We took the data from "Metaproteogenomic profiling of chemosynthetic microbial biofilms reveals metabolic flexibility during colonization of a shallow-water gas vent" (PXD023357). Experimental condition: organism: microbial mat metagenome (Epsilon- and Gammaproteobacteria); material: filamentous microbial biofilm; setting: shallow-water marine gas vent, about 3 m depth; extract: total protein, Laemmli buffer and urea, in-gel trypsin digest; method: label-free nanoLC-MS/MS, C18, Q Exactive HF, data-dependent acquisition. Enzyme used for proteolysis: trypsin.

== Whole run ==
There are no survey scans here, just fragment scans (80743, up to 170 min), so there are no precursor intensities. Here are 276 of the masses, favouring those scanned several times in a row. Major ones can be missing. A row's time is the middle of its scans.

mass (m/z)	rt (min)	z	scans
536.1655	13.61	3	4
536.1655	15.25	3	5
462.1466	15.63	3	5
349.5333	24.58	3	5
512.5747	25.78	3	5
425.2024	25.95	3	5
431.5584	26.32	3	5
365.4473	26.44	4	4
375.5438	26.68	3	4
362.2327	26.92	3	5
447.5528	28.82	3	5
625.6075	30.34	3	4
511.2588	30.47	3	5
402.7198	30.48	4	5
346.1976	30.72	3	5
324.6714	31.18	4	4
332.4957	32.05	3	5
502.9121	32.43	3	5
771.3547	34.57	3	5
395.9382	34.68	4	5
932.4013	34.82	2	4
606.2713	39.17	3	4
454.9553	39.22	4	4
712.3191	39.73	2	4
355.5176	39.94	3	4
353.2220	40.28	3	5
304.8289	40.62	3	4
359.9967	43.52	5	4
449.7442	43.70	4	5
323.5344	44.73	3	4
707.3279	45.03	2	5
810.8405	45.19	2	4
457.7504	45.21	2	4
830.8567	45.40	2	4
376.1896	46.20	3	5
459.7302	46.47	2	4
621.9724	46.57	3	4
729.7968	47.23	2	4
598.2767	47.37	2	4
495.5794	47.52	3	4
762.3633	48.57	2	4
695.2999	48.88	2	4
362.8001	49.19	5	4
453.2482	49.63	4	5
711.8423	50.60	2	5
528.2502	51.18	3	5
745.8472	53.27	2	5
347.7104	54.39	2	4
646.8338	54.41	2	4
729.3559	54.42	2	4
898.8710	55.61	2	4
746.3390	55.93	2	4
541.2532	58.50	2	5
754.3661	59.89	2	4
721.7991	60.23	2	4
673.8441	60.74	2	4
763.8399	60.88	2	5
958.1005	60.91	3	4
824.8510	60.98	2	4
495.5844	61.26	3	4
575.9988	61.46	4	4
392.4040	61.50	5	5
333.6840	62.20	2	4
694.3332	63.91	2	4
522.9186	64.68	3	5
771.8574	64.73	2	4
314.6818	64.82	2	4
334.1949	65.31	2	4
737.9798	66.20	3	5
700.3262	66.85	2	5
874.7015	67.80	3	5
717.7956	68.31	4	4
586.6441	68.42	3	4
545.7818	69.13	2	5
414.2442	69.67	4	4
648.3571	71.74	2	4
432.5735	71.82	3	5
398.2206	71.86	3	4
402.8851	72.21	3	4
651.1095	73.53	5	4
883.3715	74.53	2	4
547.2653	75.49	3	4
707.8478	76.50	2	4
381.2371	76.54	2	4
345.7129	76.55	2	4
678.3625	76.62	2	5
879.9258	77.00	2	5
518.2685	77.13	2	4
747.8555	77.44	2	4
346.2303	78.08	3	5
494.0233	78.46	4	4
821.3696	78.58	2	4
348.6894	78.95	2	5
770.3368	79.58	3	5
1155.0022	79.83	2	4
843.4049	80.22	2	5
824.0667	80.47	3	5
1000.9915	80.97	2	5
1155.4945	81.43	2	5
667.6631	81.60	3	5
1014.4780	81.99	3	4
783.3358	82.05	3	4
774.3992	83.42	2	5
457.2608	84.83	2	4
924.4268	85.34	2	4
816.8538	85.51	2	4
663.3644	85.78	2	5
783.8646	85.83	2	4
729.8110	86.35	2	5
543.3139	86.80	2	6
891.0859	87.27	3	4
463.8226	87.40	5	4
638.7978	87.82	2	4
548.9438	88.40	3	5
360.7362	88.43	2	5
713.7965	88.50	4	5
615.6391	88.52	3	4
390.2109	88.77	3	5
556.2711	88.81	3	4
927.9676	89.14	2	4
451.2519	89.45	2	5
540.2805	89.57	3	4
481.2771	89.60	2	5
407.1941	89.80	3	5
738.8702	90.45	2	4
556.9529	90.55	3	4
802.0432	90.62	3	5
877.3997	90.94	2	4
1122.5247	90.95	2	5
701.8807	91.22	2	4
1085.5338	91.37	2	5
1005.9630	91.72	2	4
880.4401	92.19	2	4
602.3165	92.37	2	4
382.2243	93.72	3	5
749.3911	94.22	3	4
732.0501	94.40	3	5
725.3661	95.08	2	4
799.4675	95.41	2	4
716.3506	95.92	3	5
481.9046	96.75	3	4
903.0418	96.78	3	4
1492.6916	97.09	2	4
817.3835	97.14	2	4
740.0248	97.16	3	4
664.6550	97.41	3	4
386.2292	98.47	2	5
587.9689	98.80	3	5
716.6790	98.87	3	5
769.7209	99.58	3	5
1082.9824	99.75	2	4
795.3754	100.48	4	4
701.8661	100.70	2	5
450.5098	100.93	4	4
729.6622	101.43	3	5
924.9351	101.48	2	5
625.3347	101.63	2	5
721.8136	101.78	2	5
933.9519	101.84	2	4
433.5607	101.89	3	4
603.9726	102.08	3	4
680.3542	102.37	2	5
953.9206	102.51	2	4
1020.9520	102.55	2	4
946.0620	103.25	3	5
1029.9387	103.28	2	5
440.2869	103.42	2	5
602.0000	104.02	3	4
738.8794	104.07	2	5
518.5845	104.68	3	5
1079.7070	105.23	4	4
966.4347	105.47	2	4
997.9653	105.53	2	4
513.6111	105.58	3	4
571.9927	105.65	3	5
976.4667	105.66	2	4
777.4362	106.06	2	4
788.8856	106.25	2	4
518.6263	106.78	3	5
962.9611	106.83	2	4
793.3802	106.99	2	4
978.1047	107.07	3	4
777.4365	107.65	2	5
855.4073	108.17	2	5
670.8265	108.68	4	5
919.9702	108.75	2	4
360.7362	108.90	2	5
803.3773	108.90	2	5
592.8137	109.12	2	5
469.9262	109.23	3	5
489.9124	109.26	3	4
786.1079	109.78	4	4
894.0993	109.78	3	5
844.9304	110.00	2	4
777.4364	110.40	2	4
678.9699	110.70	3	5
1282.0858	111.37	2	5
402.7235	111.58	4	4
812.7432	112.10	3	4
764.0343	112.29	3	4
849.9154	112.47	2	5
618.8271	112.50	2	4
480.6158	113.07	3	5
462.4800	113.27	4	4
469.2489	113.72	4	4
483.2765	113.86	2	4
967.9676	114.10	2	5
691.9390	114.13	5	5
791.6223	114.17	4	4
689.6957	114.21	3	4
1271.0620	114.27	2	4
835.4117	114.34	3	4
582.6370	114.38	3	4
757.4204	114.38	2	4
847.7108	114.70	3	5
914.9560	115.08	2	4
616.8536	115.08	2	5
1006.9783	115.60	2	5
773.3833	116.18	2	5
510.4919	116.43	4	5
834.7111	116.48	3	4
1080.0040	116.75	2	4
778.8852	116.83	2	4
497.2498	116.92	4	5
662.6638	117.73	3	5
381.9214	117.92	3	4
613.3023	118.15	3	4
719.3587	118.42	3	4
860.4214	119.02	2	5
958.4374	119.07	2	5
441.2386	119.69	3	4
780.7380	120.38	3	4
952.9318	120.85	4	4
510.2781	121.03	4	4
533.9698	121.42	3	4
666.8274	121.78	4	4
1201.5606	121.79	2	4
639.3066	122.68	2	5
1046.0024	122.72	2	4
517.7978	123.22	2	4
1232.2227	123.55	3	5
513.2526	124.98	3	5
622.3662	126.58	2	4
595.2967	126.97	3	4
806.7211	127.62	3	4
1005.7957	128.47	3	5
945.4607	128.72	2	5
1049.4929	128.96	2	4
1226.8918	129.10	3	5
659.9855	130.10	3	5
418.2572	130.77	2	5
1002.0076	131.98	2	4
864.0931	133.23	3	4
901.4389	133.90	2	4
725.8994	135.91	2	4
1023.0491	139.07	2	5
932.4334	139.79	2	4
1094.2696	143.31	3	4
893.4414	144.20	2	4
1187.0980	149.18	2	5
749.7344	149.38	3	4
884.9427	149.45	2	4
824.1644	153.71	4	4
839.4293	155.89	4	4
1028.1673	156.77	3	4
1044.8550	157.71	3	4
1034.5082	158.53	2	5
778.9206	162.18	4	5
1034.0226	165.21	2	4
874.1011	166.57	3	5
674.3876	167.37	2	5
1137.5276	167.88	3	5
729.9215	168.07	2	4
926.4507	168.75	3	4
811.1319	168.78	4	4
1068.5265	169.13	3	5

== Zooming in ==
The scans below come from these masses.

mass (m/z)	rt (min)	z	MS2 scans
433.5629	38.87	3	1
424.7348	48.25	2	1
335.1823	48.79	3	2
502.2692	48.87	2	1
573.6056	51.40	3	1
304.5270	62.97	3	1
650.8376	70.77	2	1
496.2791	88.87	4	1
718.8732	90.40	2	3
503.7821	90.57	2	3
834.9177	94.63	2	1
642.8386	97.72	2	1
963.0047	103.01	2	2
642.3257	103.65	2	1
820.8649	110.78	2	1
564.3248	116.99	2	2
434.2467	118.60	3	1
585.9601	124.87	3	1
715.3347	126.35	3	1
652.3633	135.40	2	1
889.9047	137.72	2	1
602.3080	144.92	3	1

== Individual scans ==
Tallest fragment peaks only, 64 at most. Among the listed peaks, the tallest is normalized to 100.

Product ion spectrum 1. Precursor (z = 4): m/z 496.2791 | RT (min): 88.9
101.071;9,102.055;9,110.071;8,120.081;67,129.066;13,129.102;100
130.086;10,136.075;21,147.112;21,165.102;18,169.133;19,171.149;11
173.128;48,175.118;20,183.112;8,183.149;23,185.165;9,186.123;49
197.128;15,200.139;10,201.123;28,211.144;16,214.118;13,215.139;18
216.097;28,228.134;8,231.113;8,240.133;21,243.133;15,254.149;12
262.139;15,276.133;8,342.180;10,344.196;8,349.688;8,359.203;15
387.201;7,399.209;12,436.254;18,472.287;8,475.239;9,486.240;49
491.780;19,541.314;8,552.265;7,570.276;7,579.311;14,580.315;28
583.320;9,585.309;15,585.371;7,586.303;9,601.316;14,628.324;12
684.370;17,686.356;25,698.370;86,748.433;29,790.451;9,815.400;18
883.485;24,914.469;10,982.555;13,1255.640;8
Ranked matches:
  EKPVFQATVVGKPPLEDK (very likely, 90%)
Interpreted peaks:
| m/z | ion |
|---|---|
| 101.071 | immonium Q |
| 102.055 | a1 |
| 120.081 | immonium F |
| 129.102 | y1-H2O |
| 130.086 | y1-NH3 |
| 147.112 | y1 |
| 240.133 | b2-H2O |
| 262.139 | y2 |
| 344.196 | PVF internal |
| 349.688 | y6(2+) |
| 436.254 | b4-H2O |
| 472.287 | KPVF internal |
| 491.780 | y9(2+) |
| 541.314 | y10(2+) |
| 552.265 | PPLED internal |
| 583.320 | b5-H2O |
| 601.316 | y5 |
| 698.370 | y6 |
| 883.485 | y8 |
| 982.555 | y9 |

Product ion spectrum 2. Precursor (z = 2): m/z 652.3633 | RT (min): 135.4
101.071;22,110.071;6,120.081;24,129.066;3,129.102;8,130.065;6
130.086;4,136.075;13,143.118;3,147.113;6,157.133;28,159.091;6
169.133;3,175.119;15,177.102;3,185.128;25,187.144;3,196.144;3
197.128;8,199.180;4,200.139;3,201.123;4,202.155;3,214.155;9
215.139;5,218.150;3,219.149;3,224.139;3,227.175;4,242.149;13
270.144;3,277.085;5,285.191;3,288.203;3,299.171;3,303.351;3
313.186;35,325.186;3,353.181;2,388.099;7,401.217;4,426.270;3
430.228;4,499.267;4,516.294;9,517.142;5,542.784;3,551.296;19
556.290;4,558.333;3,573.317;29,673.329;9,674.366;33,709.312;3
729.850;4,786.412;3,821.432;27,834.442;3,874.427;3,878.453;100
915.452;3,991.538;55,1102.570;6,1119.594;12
Ranked matches:
  ALQLGFTGPMLR (near certain, 99%)
Interpreted peaks:
| m/z | ion |
|---|---|
| 101.071 | immonium Q |
| 120.081 | immonium F |
| 157.133 | a2 |
| 175.119 | y1 |
| 185.128 | b2 |
| 214.155 | LQ-CO internal |
| 242.149 | LQ internal |
| 285.191 | a3 |
| 288.203 | y2 |
| 299.171 | QLG internal |
| 313.186 | b3 |
| 426.270 | b4 |
| 499.267 | y4-NH3 |
| 516.294 | y4 |
| 551.296 | y10-H2O(2+) |
| 556.290 | y5-NH3 |
| 573.317 | y5 |
| 674.366 | y6 |
| 821.432 | y7 |
| 878.453 | y8 |
| 991.538 | y9 |
| 1102.570 | y10-NH3 |
| 1119.594 | y10 |

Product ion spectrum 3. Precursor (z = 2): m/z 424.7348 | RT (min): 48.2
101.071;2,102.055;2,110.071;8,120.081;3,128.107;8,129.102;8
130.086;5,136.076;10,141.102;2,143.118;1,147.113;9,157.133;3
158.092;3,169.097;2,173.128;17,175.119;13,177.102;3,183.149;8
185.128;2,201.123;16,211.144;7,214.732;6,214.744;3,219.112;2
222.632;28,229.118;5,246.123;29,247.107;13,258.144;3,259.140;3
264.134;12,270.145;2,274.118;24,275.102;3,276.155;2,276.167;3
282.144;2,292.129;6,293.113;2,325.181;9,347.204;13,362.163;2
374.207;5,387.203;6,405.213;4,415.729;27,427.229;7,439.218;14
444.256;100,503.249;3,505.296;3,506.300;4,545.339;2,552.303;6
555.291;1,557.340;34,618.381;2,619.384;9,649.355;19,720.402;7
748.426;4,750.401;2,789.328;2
Ranked matches:
  QYLPATR (near certain, 99%)
Interpreted peaks:
| m/z | ion |
|---|---|
| 101.071 | a1 |
| 136.076 | immonium Y |
| 141.102 | PA-CO internal |
| 158.092 | y1-NH3 |
| 169.097 | PA internal |
| 175.119 | y1 |
| 183.149 | LP-CO internal |
| 211.144 | LP internal |
| 222.632 | y4(2+) |
| 259.140 | y2-NH3 |
| 264.134 | a2 |
| 270.145 | PAT internal |
| 274.118 | b2-H2O |
| 275.102 | b2-NH3 |
| 276.167 | y2 |
| 292.129 | b2 |
| 347.204 | y3 |
| 374.207 | YLP internal |
| 387.203 | b3-H2O |
| 405.213 | b3 |
| 415.729 | precursor-H2O(2+) |
| 427.229 | y4-NH3 |
| 444.256 | y4 |
| 555.291 | b5-H2O |
| 557.340 | y5 |
| 720.402 | y6 |

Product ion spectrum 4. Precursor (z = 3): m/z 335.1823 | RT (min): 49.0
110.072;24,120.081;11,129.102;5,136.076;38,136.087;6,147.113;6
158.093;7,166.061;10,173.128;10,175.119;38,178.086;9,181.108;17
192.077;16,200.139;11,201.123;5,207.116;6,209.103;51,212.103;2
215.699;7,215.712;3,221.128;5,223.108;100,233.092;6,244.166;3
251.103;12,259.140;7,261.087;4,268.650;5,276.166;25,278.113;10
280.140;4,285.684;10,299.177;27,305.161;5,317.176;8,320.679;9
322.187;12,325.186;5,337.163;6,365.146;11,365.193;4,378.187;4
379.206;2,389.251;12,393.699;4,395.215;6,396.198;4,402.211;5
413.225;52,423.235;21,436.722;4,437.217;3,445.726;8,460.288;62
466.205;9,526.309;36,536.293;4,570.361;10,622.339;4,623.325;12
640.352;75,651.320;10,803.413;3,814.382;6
Ranked matches:
  LSYNIHTR (near certain, 99%)
Interpreted peaks:
| m/z | ion |
|---|---|
| 110.072 | immonium H |
| 136.076 | immonium Y |
| 158.093 | y1-NH3 |
| 173.128 | a2 |
| 175.119 | y1 |
| 201.123 | b2 |
| 207.116 | y3(2+) |
| 223.108 | SY-CO internal |
| 233.092 | SY-H2O internal |
| 251.103 | SY internal |
| 259.140 | y2-NH3 |
| 276.166 | y2 |
| 278.113 | YN internal |
| 320.679 | y5(2+) |
| 365.146 | SYN internal |
| 365.193 | NIH internal |
| 393.699 | y6-NH3(2+) |
| 395.215 | y3-H2O |
| 396.198 | y3-NH3 |
| 402.211 | y6(2+) |
| 413.225 | y3 |
| 436.722 | y7-H2O(2+) |
| 437.217 | y7-NH3(2+) |
| 445.726 | y7(2+) |
| 526.309 | y4 |
| 622.339 | y5-H2O |
| 623.325 | y5-NH3 |
| 640.352 | y5 |
| 803.413 | y6 |

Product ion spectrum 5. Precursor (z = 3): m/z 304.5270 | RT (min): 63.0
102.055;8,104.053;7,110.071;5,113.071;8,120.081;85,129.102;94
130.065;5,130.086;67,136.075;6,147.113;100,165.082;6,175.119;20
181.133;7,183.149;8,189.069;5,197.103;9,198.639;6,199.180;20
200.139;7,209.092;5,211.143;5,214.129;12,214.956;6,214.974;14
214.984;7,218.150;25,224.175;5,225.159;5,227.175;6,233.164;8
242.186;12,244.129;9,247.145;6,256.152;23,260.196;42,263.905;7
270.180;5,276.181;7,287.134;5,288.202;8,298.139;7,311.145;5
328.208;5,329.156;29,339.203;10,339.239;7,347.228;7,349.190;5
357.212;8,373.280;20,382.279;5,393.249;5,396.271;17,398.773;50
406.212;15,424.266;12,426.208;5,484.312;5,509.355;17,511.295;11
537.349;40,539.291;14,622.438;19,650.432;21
Ranked matches:
  DGRPILLK (near certain, 99%)
Interpreted peaks:
| m/z | ion |
|---|---|
| 129.102 | y1-H2O |
| 130.086 | y1-NH3 |
| 147.113 | y1 |
| 165.082 | b3(2+) |
| 242.186 | y2-H2O |
| 260.196 | y2 |
| 311.145 | b3-H2O |
| 329.156 | b3 |
| 373.280 | y3 |
| 398.773 | y7(2+) |
| 424.266 | GRPI internal |
| 426.208 | b4 |
| 511.295 | a5 |
| 539.291 | b5 |

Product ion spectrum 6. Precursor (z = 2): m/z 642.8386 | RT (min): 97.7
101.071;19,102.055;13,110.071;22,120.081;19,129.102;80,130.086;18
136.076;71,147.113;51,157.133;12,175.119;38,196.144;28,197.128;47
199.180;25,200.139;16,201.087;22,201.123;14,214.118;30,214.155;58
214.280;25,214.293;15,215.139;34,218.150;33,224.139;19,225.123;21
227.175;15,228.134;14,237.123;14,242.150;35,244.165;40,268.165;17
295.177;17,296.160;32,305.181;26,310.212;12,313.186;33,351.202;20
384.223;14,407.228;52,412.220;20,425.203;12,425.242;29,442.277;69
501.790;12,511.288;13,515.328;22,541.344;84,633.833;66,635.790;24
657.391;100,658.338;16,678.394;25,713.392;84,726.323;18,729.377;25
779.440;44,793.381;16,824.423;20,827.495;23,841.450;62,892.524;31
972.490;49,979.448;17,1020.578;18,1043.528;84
Ranked matches:
  QLAMQGDVPGLR (near certain, 99%)
Interpreted peaks:
| m/z | ion |
|---|---|
| 101.071 | a1 |
| 175.119 | y1 |
| 197.128 | VP internal |
| 214.155 | a2 |
| 224.139 | b2-H2O |
| 225.123 | b2-NH3 |
| 242.150 | b2 |
| 268.165 | PGL internal |
| 295.177 | b3-H2O |
| 296.160 | b3-NH3 |
| 313.186 | b3 |
| 412.220 | y8-H2O(2+) |
| 442.277 | y4 |
| 541.344 | y5 |
| 633.833 | precursor-H2O(2+) |
| 713.392 | y7 |
| 726.323 | b7-H2O |
| 824.423 | y8-NH3 |
| 841.450 | y8 |
| 972.490 | y9 |
| 1043.528 | y10 |

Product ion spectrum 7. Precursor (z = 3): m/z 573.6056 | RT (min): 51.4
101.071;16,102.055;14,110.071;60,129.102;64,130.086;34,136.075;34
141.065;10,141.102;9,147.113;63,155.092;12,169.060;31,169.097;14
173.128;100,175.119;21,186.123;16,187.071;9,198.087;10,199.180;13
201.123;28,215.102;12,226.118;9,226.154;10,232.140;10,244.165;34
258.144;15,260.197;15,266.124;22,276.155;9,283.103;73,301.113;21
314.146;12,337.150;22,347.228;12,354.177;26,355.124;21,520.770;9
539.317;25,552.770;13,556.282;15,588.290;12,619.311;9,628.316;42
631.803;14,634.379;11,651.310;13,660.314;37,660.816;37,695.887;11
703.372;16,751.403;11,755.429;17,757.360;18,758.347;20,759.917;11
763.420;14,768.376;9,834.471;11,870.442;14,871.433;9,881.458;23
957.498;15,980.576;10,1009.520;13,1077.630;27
Ranked matches:
  EGNVGSAM(ox)GHESSLSLK (near certain, 99%)
Interpreted peaks:
| m/z | ion |
|---|---|
| 102.055 | a1 |
| 110.071 | immonium H |
| 129.102 | y1-H2O |
| 130.086 | y1-NH3 |
| 147.113 | y1 |
| 169.060 | b2-H2O |
| 187.071 | b2 |
| 260.197 | y2 |
| 283.103 | b3-H2O |
| 301.113 | b3 |
| 347.228 | y3 |
| 520.770 | y10-CH4SO(2+) |
| 552.770 | y10(2+) |
| 588.290 | y11(2+) |
| 628.316 | y13-CH4SO(2+) |
| 631.803 | y12(2+) |
| 634.379 | y6 |
| 651.310 | y13-H2O(2+) |
| 660.314 | y13(2+) |
| 660.816 | y13(2+) iso1 |
| 763.420 | y7 |
| 957.498 | y9 |

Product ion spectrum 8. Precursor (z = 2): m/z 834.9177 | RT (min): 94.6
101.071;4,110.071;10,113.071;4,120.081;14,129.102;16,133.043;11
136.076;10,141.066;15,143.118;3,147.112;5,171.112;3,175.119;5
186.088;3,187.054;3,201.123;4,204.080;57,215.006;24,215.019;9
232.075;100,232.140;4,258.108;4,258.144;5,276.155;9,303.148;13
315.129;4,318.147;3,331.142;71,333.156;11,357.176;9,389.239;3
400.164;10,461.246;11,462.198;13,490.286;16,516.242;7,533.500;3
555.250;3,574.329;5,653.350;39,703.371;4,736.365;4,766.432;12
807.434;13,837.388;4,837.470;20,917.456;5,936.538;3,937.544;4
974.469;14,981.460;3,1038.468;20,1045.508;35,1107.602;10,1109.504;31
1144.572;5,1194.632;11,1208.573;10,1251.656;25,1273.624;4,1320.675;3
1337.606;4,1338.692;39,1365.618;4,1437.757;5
Ranked matches:
  C(cam)AVSGSGNVAIYTIEK (near certain, 99%)
Interpreted peaks:
| m/z | ion |
|---|---|
| 129.102 | y1-H2O |
| 133.043 | a1 |
| 136.076 | immonium Y |
| 143.118 | AV-CO internal |
| 147.112 | y1 |
| 171.112 | AV internal |
| 204.080 | a2 |
| 232.075 | b2 |
| 258.144 | y2-H2O |
| 276.155 | y2 |
| 303.148 | a3 |
| 331.142 | b3 |
| 389.239 | y3 |
| 400.164 | b4-H2O |
| 490.286 | y4 |
| 653.350 | y5 |
| 766.432 | y6 |
| 837.470 | y7 |
| 936.538 | y8 |
| 937.544 | y8 iso1 |
| 1107.602 | y10 |
| 1194.632 | y11 |
| 1251.656 | y12 |
| 1320.675 | y13-H2O |
| 1338.692 | y13 |
| 1437.757 | y14 |

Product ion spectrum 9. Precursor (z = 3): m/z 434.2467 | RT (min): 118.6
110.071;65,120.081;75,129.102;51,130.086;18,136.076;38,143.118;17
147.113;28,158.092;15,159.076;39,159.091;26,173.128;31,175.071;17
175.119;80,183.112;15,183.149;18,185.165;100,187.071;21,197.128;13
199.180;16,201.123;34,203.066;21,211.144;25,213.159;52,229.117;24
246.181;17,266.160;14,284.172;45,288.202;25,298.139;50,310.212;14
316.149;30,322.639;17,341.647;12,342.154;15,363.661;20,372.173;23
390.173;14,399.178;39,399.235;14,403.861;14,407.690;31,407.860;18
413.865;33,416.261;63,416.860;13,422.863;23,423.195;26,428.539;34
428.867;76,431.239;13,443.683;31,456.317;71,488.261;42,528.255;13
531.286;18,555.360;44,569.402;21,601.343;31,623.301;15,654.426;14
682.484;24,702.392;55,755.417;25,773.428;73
Ranked matches:
  VLDSLATLGFHK (near certain, 99%)
Interpreted peaks:
| m/z | ion |
|---|---|
| 110.071 | immonium H |
| 120.081 | immonium F |
| 129.102 | y1-H2O |
| 130.086 | y1-NH3 |
| 147.113 | y1 |
| 185.165 | a2 |
| 213.159 | b2 |
| 266.160 | y2-H2O |
| 284.172 | y2 |
| 298.139 | LDS-H2O internal |
| 316.149 | LDS internal |
| 342.154 | GFH internal |
| 431.239 | y3 |
| 488.261 | y4 |
| 601.343 | y5 |
| 702.392 | y6 |
| 755.417 | y7-H2O |
| 773.428 | y7 |

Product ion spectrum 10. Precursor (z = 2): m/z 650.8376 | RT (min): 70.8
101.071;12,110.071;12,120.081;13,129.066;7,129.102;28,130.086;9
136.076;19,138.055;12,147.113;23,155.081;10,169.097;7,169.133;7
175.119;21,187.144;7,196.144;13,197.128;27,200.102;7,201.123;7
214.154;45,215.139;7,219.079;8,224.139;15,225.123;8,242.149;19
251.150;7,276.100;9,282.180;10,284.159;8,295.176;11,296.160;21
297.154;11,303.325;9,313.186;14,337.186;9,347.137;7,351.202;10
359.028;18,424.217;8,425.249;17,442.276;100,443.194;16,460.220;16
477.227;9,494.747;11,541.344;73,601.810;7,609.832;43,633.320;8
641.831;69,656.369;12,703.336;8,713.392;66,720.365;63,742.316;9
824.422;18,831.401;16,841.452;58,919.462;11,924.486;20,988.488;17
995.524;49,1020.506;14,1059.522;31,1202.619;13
Compared with scan 6, this peptide measures about 16.00 Da heavier. The peaks in common include that scan's b2, b3, y1, y4, y5, y7 and y8. Shifted by that mass: scan 6's y9 to 988.488, y10 to 1059.522.
Ranked matches:
  QLAM(ox)QGDVPGLR (near certain, 99%)
Interpreted peaks:
| m/z | ion |
|---|---|
| 101.071 | a1 |
| 155.081 | PG internal |
| 169.133 | VP-CO internal |
| 175.119 | y1 |
| 197.128 | VP internal |
| 214.154 | a2 |
| 219.079 | AM(ox) internal |
| 224.139 | b2-H2O |
| 225.123 | b2-NH3 |
| 242.149 | b2 |
| 276.100 | M(ox)Q internal |
| 295.176 | b3-H2O |
| 296.160 | b3-NH3 |
| 313.186 | b3 |
| 347.137 | AM(ox)Q internal |
| 425.249 | y4-NH3 |
| 442.276 | y4 |
| 443.194 | b4-NH3 |
| 460.220 | b4 |
| 494.747 | y9(2+) |
| 541.344 | y5 |
| 641.831 | precursor-H2O(2+) |
| 656.369 | y6 |
| 713.392 | y7 |
| 742.316 | b7-H2O |
| 824.422 | y8-NH3 |
| 841.452 | y8 |
| 924.486 | y9-CH4SO |
| 988.488 | y9 |
| 995.524 | y10-CH4SO |
| 1059.522 | y10 |

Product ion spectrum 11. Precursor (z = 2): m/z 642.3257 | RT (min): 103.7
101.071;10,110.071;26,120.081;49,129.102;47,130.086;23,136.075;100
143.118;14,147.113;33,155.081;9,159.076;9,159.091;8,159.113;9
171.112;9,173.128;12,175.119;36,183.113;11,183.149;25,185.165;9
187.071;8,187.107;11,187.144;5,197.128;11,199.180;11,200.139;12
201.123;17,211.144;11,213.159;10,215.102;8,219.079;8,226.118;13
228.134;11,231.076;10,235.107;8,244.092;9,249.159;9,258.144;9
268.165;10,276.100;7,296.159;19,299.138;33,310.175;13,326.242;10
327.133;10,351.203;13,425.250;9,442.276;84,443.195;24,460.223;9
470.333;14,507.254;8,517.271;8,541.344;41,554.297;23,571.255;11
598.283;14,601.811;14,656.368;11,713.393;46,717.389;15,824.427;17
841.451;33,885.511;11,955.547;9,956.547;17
Relative to scan 10, this peptide measures about 17.02 Da lighter. The peaks in common include that scan's y1, y4, y5, y6, y7 and y8. Shifted by that mass: that scan's b3 to 296.159, b4 to 443.195.
Ranked matches:
  (pyro)-QLAM(ox)QGDVPGLR (near certain, 99%)
Interpreted peaks:
| m/z | ion |
|---|---|
| 101.071 | immonium Q |
| 175.119 | y1 |
| 197.128 | a2 |
| 268.165 | a3 |
| 296.159 | b3 |
| 425.250 | y4-NH3 |
| 442.276 | y4 |
| 443.195 | b4 |
| 460.223 | LAM(ox)Q internal |
| 507.254 | b5-CH4SO |
| 541.344 | y5 |
| 571.255 | b5 |
| 656.368 | y6 |
| 713.393 | y7 |
| 824.427 | y8-NH3 |
| 841.451 | y8 |

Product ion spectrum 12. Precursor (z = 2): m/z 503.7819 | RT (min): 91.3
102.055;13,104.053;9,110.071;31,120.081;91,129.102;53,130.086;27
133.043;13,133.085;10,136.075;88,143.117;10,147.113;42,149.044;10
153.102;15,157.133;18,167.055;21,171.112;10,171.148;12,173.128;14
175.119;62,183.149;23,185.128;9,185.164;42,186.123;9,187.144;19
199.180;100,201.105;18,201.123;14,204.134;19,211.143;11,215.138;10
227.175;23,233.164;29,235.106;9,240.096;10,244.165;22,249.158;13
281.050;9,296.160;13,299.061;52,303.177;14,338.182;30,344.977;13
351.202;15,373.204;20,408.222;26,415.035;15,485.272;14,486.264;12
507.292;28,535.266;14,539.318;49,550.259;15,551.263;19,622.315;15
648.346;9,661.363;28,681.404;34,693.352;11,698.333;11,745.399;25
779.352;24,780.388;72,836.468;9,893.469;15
Ranked matches:
  LLSADVGFGK (near certain, 99%)
Interpreted peaks:
| m/z | ion |
|---|---|
| 120.081 | immonium F |
| 129.102 | y1-H2O |
| 130.086 | y1-NH3 |
| 147.113 | y1 |
| 186.123 | y2-H2O |
| 199.180 | a2 |
| 204.134 | y2 |
| 227.175 | b2 |
| 351.202 | y3 |
| 408.222 | y4 |
| 507.292 | y5 |
| 622.315 | y6 |
| 693.352 | y7 |
| 780.388 | y8 |
| 893.469 | y9 |

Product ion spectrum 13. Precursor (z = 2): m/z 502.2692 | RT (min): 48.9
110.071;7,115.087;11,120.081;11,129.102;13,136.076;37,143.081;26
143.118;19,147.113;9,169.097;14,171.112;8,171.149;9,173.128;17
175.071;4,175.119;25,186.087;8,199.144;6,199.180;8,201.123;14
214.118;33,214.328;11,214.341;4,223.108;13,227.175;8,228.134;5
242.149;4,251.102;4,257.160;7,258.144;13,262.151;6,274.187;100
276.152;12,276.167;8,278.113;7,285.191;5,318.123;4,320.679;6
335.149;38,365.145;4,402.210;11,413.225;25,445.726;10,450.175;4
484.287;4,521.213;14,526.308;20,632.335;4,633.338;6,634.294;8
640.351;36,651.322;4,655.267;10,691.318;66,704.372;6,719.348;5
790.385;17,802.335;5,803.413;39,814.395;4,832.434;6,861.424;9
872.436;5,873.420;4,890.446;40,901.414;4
Same neutral mass as scan 4, at another charge and at about the same time. Shared peaks include scan 4's y2, y3, y4, y5, y5(2+), y6, y6(2+) and y7(2+).
Ranked matches:
  LSYNIHTR (near certain, 99%)
Interpreted peaks:
| m/z | ion |
|---|---|
| 110.071 | immonium H |
| 136.076 | immonium Y |
| 173.128 | a2 |
| 175.119 | y1 |
| 201.123 | b2 |
| 276.167 | y2 |
| 320.679 | y5(2+) |
| 365.145 | SYN internal |
| 402.210 | y6(2+) |
| 413.225 | y3 |
| 445.726 | y7(2+) |
| 526.308 | y4 |
| 640.351 | y5 |
| 803.413 | y6 |
| 872.436 | y7-H2O |
| 873.420 | y7-NH3 |
| 890.446 | y7 |

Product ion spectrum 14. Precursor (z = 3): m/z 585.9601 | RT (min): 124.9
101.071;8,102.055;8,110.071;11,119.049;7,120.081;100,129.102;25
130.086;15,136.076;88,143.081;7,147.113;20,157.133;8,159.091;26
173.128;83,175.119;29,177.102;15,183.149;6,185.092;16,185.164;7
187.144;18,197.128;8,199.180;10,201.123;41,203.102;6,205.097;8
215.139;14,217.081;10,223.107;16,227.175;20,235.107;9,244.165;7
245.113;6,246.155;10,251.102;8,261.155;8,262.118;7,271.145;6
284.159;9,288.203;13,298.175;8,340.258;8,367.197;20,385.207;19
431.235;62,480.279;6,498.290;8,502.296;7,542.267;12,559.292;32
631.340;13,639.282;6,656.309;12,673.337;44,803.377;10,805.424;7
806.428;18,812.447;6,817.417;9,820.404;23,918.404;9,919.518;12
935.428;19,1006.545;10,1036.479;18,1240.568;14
Ranked matches: none found

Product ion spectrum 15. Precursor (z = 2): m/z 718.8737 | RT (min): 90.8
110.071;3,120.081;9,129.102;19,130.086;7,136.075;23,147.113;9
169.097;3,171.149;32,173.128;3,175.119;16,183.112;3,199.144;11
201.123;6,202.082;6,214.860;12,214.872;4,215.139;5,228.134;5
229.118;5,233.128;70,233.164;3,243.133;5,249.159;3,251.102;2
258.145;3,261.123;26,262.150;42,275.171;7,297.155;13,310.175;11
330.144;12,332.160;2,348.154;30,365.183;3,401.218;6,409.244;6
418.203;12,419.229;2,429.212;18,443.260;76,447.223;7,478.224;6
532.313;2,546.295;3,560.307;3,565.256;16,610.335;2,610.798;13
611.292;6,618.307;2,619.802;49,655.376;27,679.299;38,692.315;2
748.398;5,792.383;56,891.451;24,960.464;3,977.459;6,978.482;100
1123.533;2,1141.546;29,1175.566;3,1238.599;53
Ranked matches: unidentified

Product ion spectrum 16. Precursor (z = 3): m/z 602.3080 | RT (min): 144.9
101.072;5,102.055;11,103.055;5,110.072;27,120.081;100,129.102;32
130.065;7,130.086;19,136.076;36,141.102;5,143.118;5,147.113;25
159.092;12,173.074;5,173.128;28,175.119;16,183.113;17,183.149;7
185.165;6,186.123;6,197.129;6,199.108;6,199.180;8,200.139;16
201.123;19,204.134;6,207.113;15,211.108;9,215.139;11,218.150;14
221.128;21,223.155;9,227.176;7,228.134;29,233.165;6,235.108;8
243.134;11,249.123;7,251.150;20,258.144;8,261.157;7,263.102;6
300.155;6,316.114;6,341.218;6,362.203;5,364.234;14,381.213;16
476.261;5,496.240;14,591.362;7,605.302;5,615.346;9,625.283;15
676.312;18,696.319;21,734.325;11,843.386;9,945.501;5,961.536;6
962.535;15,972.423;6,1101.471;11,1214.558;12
Ranked matches:
  LNLLHLEEFAEDYAK (near certain, 99%)
Interpreted peaks:
| m/z | ion |
|---|---|
| 102.055 | immonium E |
| 110.072 | immonium H |
| 120.081 | immonium F |
| 129.102 | y1-H2O |
| 130.086 | y1-NH3 |
| 136.076 | immonium Y |
| 147.113 | y1 |
| 199.180 | LL-CO internal |
| 200.139 | a2 |
| 201.123 | y2-NH3 |
| 207.113 | YA-CO internal |
| 211.108 | b2-NH3 |
| 215.139 | LE-CO internal |
| 218.150 | y2 |
| 223.155 | LH-CO internal |
| 227.176 | LL internal |
| 228.134 | b2 |
| 235.108 | YA internal |
| 243.134 | LE internal |
| 251.150 | LH internal |
| 316.114 | AED internal |
| 341.218 | b3 |
| 364.234 | LLH internal |
| 381.213 | y3 |
| 496.240 | y4 |
| 591.362 | b5 |
| 625.283 | y5 |
| 676.312 | y11(2+) |
| 696.319 | y6 |
| 843.386 | y7 |
| 945.501 | b8-NH3 |
| 962.535 | b8 |
| 972.423 | y8 |
| 1101.471 | y9 |
| 1214.558 | y10 |

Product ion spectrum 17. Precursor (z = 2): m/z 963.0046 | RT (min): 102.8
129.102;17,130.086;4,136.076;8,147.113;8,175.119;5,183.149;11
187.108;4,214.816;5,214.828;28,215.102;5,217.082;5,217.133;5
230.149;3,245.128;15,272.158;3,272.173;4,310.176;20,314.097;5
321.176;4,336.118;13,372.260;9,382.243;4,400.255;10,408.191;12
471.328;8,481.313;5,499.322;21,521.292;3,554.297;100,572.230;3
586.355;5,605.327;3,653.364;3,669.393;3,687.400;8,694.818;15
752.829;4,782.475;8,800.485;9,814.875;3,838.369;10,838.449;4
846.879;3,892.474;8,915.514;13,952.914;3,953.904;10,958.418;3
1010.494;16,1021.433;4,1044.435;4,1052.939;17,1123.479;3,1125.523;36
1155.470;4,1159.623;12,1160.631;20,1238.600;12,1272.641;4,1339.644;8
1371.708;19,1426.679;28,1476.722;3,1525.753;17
Ranked matches:
  KTAVVSTIN(deam)GDANVPFYK (near certain, 99%)
Interpreted peaks:
| m/z | ion |
|---|---|
| 129.102 | y1-H2O |
| 130.086 | y1-NH3 |
| 136.076 | immonium Y |
| 147.113 | y1 |
| 187.108 | VS internal |
| 217.133 | PF-CO internal |
| 230.149 | b2 |
| 245.128 | PF internal |
| 272.158 | TAV internal |
| 310.176 | y2 |
| 372.260 | a4 |
| 382.243 | b4-H2O |
| 400.255 | b4 |
| 408.191 | PFY internal |
| 471.328 | a5 |
| 481.313 | b5-H2O |
| 499.322 | b5 |
| 554.297 | y4 |
| 586.355 | b6 |
| 653.364 | y5 |
| 669.393 | b7-H2O |
| 687.400 | b7 |
| 782.475 | b8-H2O |
| 800.485 | b8 |
| 838.449 | y7 |
| 915.514 | b9 |
| 1010.494 | y9 |
| 1125.523 | y10 |
| 1238.600 | y11 |
| 1272.641 | b13 |
| 1339.644 | y12 |
| 1371.708 | b14 |
| 1426.679 | y13 |
| 1525.753 | y14 |

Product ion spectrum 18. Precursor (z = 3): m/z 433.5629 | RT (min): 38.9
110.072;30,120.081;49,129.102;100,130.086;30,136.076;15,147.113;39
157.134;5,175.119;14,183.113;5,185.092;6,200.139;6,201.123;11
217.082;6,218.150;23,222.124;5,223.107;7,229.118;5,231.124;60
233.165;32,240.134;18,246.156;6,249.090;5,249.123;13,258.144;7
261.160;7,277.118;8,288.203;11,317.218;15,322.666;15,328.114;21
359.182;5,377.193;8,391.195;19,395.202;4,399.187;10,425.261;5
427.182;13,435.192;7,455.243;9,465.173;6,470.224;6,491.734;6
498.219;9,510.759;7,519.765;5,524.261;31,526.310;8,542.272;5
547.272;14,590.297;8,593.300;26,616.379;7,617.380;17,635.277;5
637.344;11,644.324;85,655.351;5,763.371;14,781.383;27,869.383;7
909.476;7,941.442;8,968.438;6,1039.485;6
Ranked matches:
  IFEKHPDDVAK (near certain, 99%)
Interpreted peaks:
| m/z | ion |
|---|---|
| 110.072 | immonium H |
| 120.081 | immonium F |
| 129.102 | y1-H2O |
| 130.086 | y1-NH3 |
| 147.113 | y1 |
| 200.139 | y2-H2O |
| 201.123 | y2-NH3 |
| 218.150 | y2 |
| 233.165 | a2 |
| 240.134 | EK-H2O internal |
| 249.123 | FE-CO internal |
| 258.144 | EK internal |
| 261.160 | b2 |
| 277.118 | FE internal |
| 317.218 | y3 |
| 322.666 | y6(2+) |
| 328.114 | PDD internal |
| 377.193 | EKH-H2O internal |
| 391.195 | y7(2+) |
| 395.202 | EKH internal |
| 427.182 | PDDV internal |
| 455.243 | y8(2+) |
| 465.173 | HPDD internal |
| 491.734 | b8(2+) |
| 498.219 | PDDVA internal |
| 510.759 | y9-H2O(2+) |
| 519.765 | y9(2+) |
| 542.272 | FEKH internal |
| 547.272 | y5 |
| 593.300 | y10(2+) |
| 637.344 | b5-H2O |
| 644.324 | y6 |
| 655.351 | b5 |
| 763.371 | y7-H2O |
| 781.383 | y7 |
| 909.476 | y8 |

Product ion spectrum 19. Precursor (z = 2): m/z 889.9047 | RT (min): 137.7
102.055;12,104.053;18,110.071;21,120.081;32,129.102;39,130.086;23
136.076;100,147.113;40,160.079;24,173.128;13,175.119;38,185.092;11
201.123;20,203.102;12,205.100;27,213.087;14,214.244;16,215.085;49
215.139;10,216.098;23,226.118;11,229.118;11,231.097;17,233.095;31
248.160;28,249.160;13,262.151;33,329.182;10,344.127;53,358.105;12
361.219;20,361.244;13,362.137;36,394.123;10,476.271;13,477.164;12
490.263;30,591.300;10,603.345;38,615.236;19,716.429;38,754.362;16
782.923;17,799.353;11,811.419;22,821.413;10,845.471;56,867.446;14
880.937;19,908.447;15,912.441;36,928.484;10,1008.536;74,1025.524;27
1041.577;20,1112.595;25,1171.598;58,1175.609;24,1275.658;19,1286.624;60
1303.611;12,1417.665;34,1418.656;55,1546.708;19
Ranked matches:
  MTEMDYYEILEVSR (near certain, 99%)
Interpreted peaks:
| m/z | ion |
|---|---|
| 102.055 | immonium E |
| 104.053 | immonium M |
| 136.076 | immonium Y |
| 175.119 | y1 |
| 201.123 | EV-CO internal |
| 203.102 | TE-CO internal |
| 205.100 | a2 |
| 213.087 | TE-H2O internal |
| 215.085 | b2-H2O |
| 229.118 | EV internal |
| 231.097 | TE internal |
| 233.095 | b2 |
| 262.151 | y2 |
| 344.127 | b3-H2O |
| 361.219 | y3 |
| 362.137 | b3 |
| 477.164 | TEMD internal |
| 490.263 | y4 |
| 603.345 | y5 |
| 716.429 | y6 |
| 845.471 | y7 |
| 1008.536 | y8 |
| 1171.598 | y9 |
| 1286.624 | y10 |
| 1417.665 | y11 |
| 1418.656 | y11 iso1 |
| 1546.708 | y12 |

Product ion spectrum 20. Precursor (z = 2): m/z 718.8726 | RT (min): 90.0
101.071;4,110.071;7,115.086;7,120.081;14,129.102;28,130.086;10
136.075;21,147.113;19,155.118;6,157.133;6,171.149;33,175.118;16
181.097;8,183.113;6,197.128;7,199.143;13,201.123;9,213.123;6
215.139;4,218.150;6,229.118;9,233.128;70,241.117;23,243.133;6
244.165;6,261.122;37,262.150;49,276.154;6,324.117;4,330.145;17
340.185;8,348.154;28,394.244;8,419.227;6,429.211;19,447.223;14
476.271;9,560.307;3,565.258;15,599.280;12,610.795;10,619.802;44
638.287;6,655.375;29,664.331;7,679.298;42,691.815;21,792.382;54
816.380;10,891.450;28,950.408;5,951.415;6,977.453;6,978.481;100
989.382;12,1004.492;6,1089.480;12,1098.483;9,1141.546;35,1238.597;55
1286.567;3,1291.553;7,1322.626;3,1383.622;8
Ranked matches: not identified

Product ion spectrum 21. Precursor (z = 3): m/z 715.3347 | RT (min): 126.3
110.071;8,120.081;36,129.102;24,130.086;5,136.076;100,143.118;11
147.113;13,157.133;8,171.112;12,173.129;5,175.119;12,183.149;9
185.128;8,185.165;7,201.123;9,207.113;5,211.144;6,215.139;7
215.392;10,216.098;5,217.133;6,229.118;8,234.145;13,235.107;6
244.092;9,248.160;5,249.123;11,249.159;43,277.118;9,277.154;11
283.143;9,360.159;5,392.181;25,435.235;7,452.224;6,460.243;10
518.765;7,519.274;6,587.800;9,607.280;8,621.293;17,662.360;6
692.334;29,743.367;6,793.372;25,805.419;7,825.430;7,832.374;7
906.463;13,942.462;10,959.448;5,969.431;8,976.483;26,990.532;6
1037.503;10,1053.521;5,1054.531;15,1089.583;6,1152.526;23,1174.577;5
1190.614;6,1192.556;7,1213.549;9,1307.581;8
Ranked matches:
  VAYFNELDSYAQSHGLDSK (near certain, 99%)
Interpreted peaks:
| m/z | ion |
|---|---|
| 110.071 | immonium H |
| 120.081 | immonium F |
| 129.102 | y1-H2O |
| 130.086 | y1-NH3 |
| 136.076 | immonium Y |
| 143.118 | a2 |
| 147.113 | y1 |
| 171.112 | b2 |
| 234.145 | y2 |
| 519.274 | y5 |
| 743.367 | y7 |
| 832.374 | y15(2+) |
| 942.462 | y9 |
| 1192.556 | y11 |
| 1307.581 | y12 |

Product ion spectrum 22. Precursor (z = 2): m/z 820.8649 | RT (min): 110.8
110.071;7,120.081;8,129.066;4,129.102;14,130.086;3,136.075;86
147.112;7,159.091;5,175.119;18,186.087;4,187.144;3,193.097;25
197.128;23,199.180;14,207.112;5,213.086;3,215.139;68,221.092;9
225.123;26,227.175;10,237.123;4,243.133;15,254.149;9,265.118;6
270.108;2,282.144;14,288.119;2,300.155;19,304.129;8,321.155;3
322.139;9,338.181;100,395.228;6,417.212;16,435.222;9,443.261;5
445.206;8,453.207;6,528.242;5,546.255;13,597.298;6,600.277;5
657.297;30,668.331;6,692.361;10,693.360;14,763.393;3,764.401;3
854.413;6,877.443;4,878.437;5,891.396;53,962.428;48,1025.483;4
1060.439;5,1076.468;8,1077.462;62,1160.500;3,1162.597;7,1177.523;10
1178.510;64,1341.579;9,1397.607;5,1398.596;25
Ranked matches:
  EIGYTDAAYGFDYR (near certain, 99%)
Interpreted peaks:
| m/z | ion |
|---|---|
| 120.081 | immonium F |
| 136.075 | immonium Y |
| 175.119 | y1 |
| 193.097 | GY-CO internal |
| 215.139 | a2 |
| 221.092 | GY internal |
| 225.123 | b2-H2O |
| 237.123 | YT-CO internal |
| 243.133 | b2 |
| 265.118 | YT internal |
| 270.108 | TDA-H2O internal |
| 282.144 | b3-H2O |
| 288.119 | TDA internal |
| 300.155 | b3 |
| 304.129 | GYT-H2O internal |
| 321.155 | y2-NH3 |
| 322.139 | GYT internal |
| 338.181 | y2 |
| 435.222 | IGYT internal |
| 445.206 | b4-H2O |
| 453.207 | y3 |
| 546.255 | b5-H2O |
| 600.277 | y4 |
| 657.297 | y5 |
| 891.396 | y7 |
| 962.428 | y8 |
| 1060.439 | y9-NH3 |
| 1077.462 | y9 |
| 1160.500 | y10-H2O |
| 1178.510 | y10 |
| 1341.579 | y11 |
| 1398.596 | y12 |

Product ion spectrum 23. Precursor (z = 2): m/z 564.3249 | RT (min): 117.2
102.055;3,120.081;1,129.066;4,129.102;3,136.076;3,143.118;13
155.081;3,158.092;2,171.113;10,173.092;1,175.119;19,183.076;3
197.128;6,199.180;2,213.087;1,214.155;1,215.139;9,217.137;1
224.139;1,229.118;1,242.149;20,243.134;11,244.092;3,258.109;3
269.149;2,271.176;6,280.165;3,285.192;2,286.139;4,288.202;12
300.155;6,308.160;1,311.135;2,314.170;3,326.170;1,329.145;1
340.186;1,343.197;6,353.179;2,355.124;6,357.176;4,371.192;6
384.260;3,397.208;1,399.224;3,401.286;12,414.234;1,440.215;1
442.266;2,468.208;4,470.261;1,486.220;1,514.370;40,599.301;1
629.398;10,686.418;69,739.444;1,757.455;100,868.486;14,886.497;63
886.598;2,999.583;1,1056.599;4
Ranked matches:
  AGIEAGDLIIR (toss-up, 50%)
  AGLEAGDLIIR (toss-up, 50%)
Mass alone cannot separate the I and L versions.
Interpreted peaks under the best match:
| m/z | ion |
|---|---|
| 102.055 | immonium E |
| 129.066 | b2 |
| 143.118 | GI-CO internal |
| 158.092 | y1-NH3 |
| 171.113 | GI internal |
| 175.119 | y1 |
| 214.155 | a3 |
| 215.139 | IE-CO internal |
| 224.139 | b3-H2O |
| 229.118 | DL internal |
| 242.149 | b3 |
| 243.134 | IE internal |
| 244.092 | AGD internal |
| 258.109 | EAG internal |
| 271.176 | y2-NH3 |
| 286.139 | GDL internal |
| 288.202 | y2 |
| 300.155 | GIE internal |
| 314.170 | IEA internal |
| 343.197 | a4 |
| 353.179 | b4-H2O |
| 357.176 | AGDL internal |
| 371.192 | b4 |
| 384.260 | y3-NH3 |
| 399.224 | GDLI internal |
| 401.286 | y3 |
| 514.370 | y4 |
| 629.398 | y5 |
| 686.418 | y6 |
| 739.444 | y7-H2O |
| 757.455 | y7 |
| 868.486 | y8-H2O |
| 886.497 | y8 |
| 999.583 | y9 |
| 1056.599 | y10 |

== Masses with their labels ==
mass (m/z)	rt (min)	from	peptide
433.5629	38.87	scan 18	IFEKHPDDVAK
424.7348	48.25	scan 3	QYLPATR
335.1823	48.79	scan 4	LSYNIHTR
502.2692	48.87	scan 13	LSYNIHTR
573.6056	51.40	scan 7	EGNVGSAM(ox)GHESSLSLK
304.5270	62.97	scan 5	DGRPILLK
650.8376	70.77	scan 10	QLAM(ox)QGDVPGLR
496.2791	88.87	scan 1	EKPVFQATVVGKPPLEDK
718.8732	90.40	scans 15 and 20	unknown
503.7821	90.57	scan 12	LLSADVGFGK
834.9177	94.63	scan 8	C(cam)AVSGSGNVAIYTIEK
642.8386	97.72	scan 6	QLAMQGDVPGLR
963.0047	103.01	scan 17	KTAVVSTIN(deam)GDANVPFYK
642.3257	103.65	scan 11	(pyro)-QLAM(ox)QGDVPGLR
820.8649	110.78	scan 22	EIGYTDAAYGFDYR
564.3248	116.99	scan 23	AGIEAGDLIIR (I or L uncertain)
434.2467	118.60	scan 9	VLDSLATLGFHK
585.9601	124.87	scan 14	unknown
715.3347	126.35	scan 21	VAYFNELDSYAQSHGLDSK
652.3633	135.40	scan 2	ALQLGFTGPMLR
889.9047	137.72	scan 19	MTEMDYYEILEVSR
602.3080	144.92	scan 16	LNLLHLEEFAEDYAK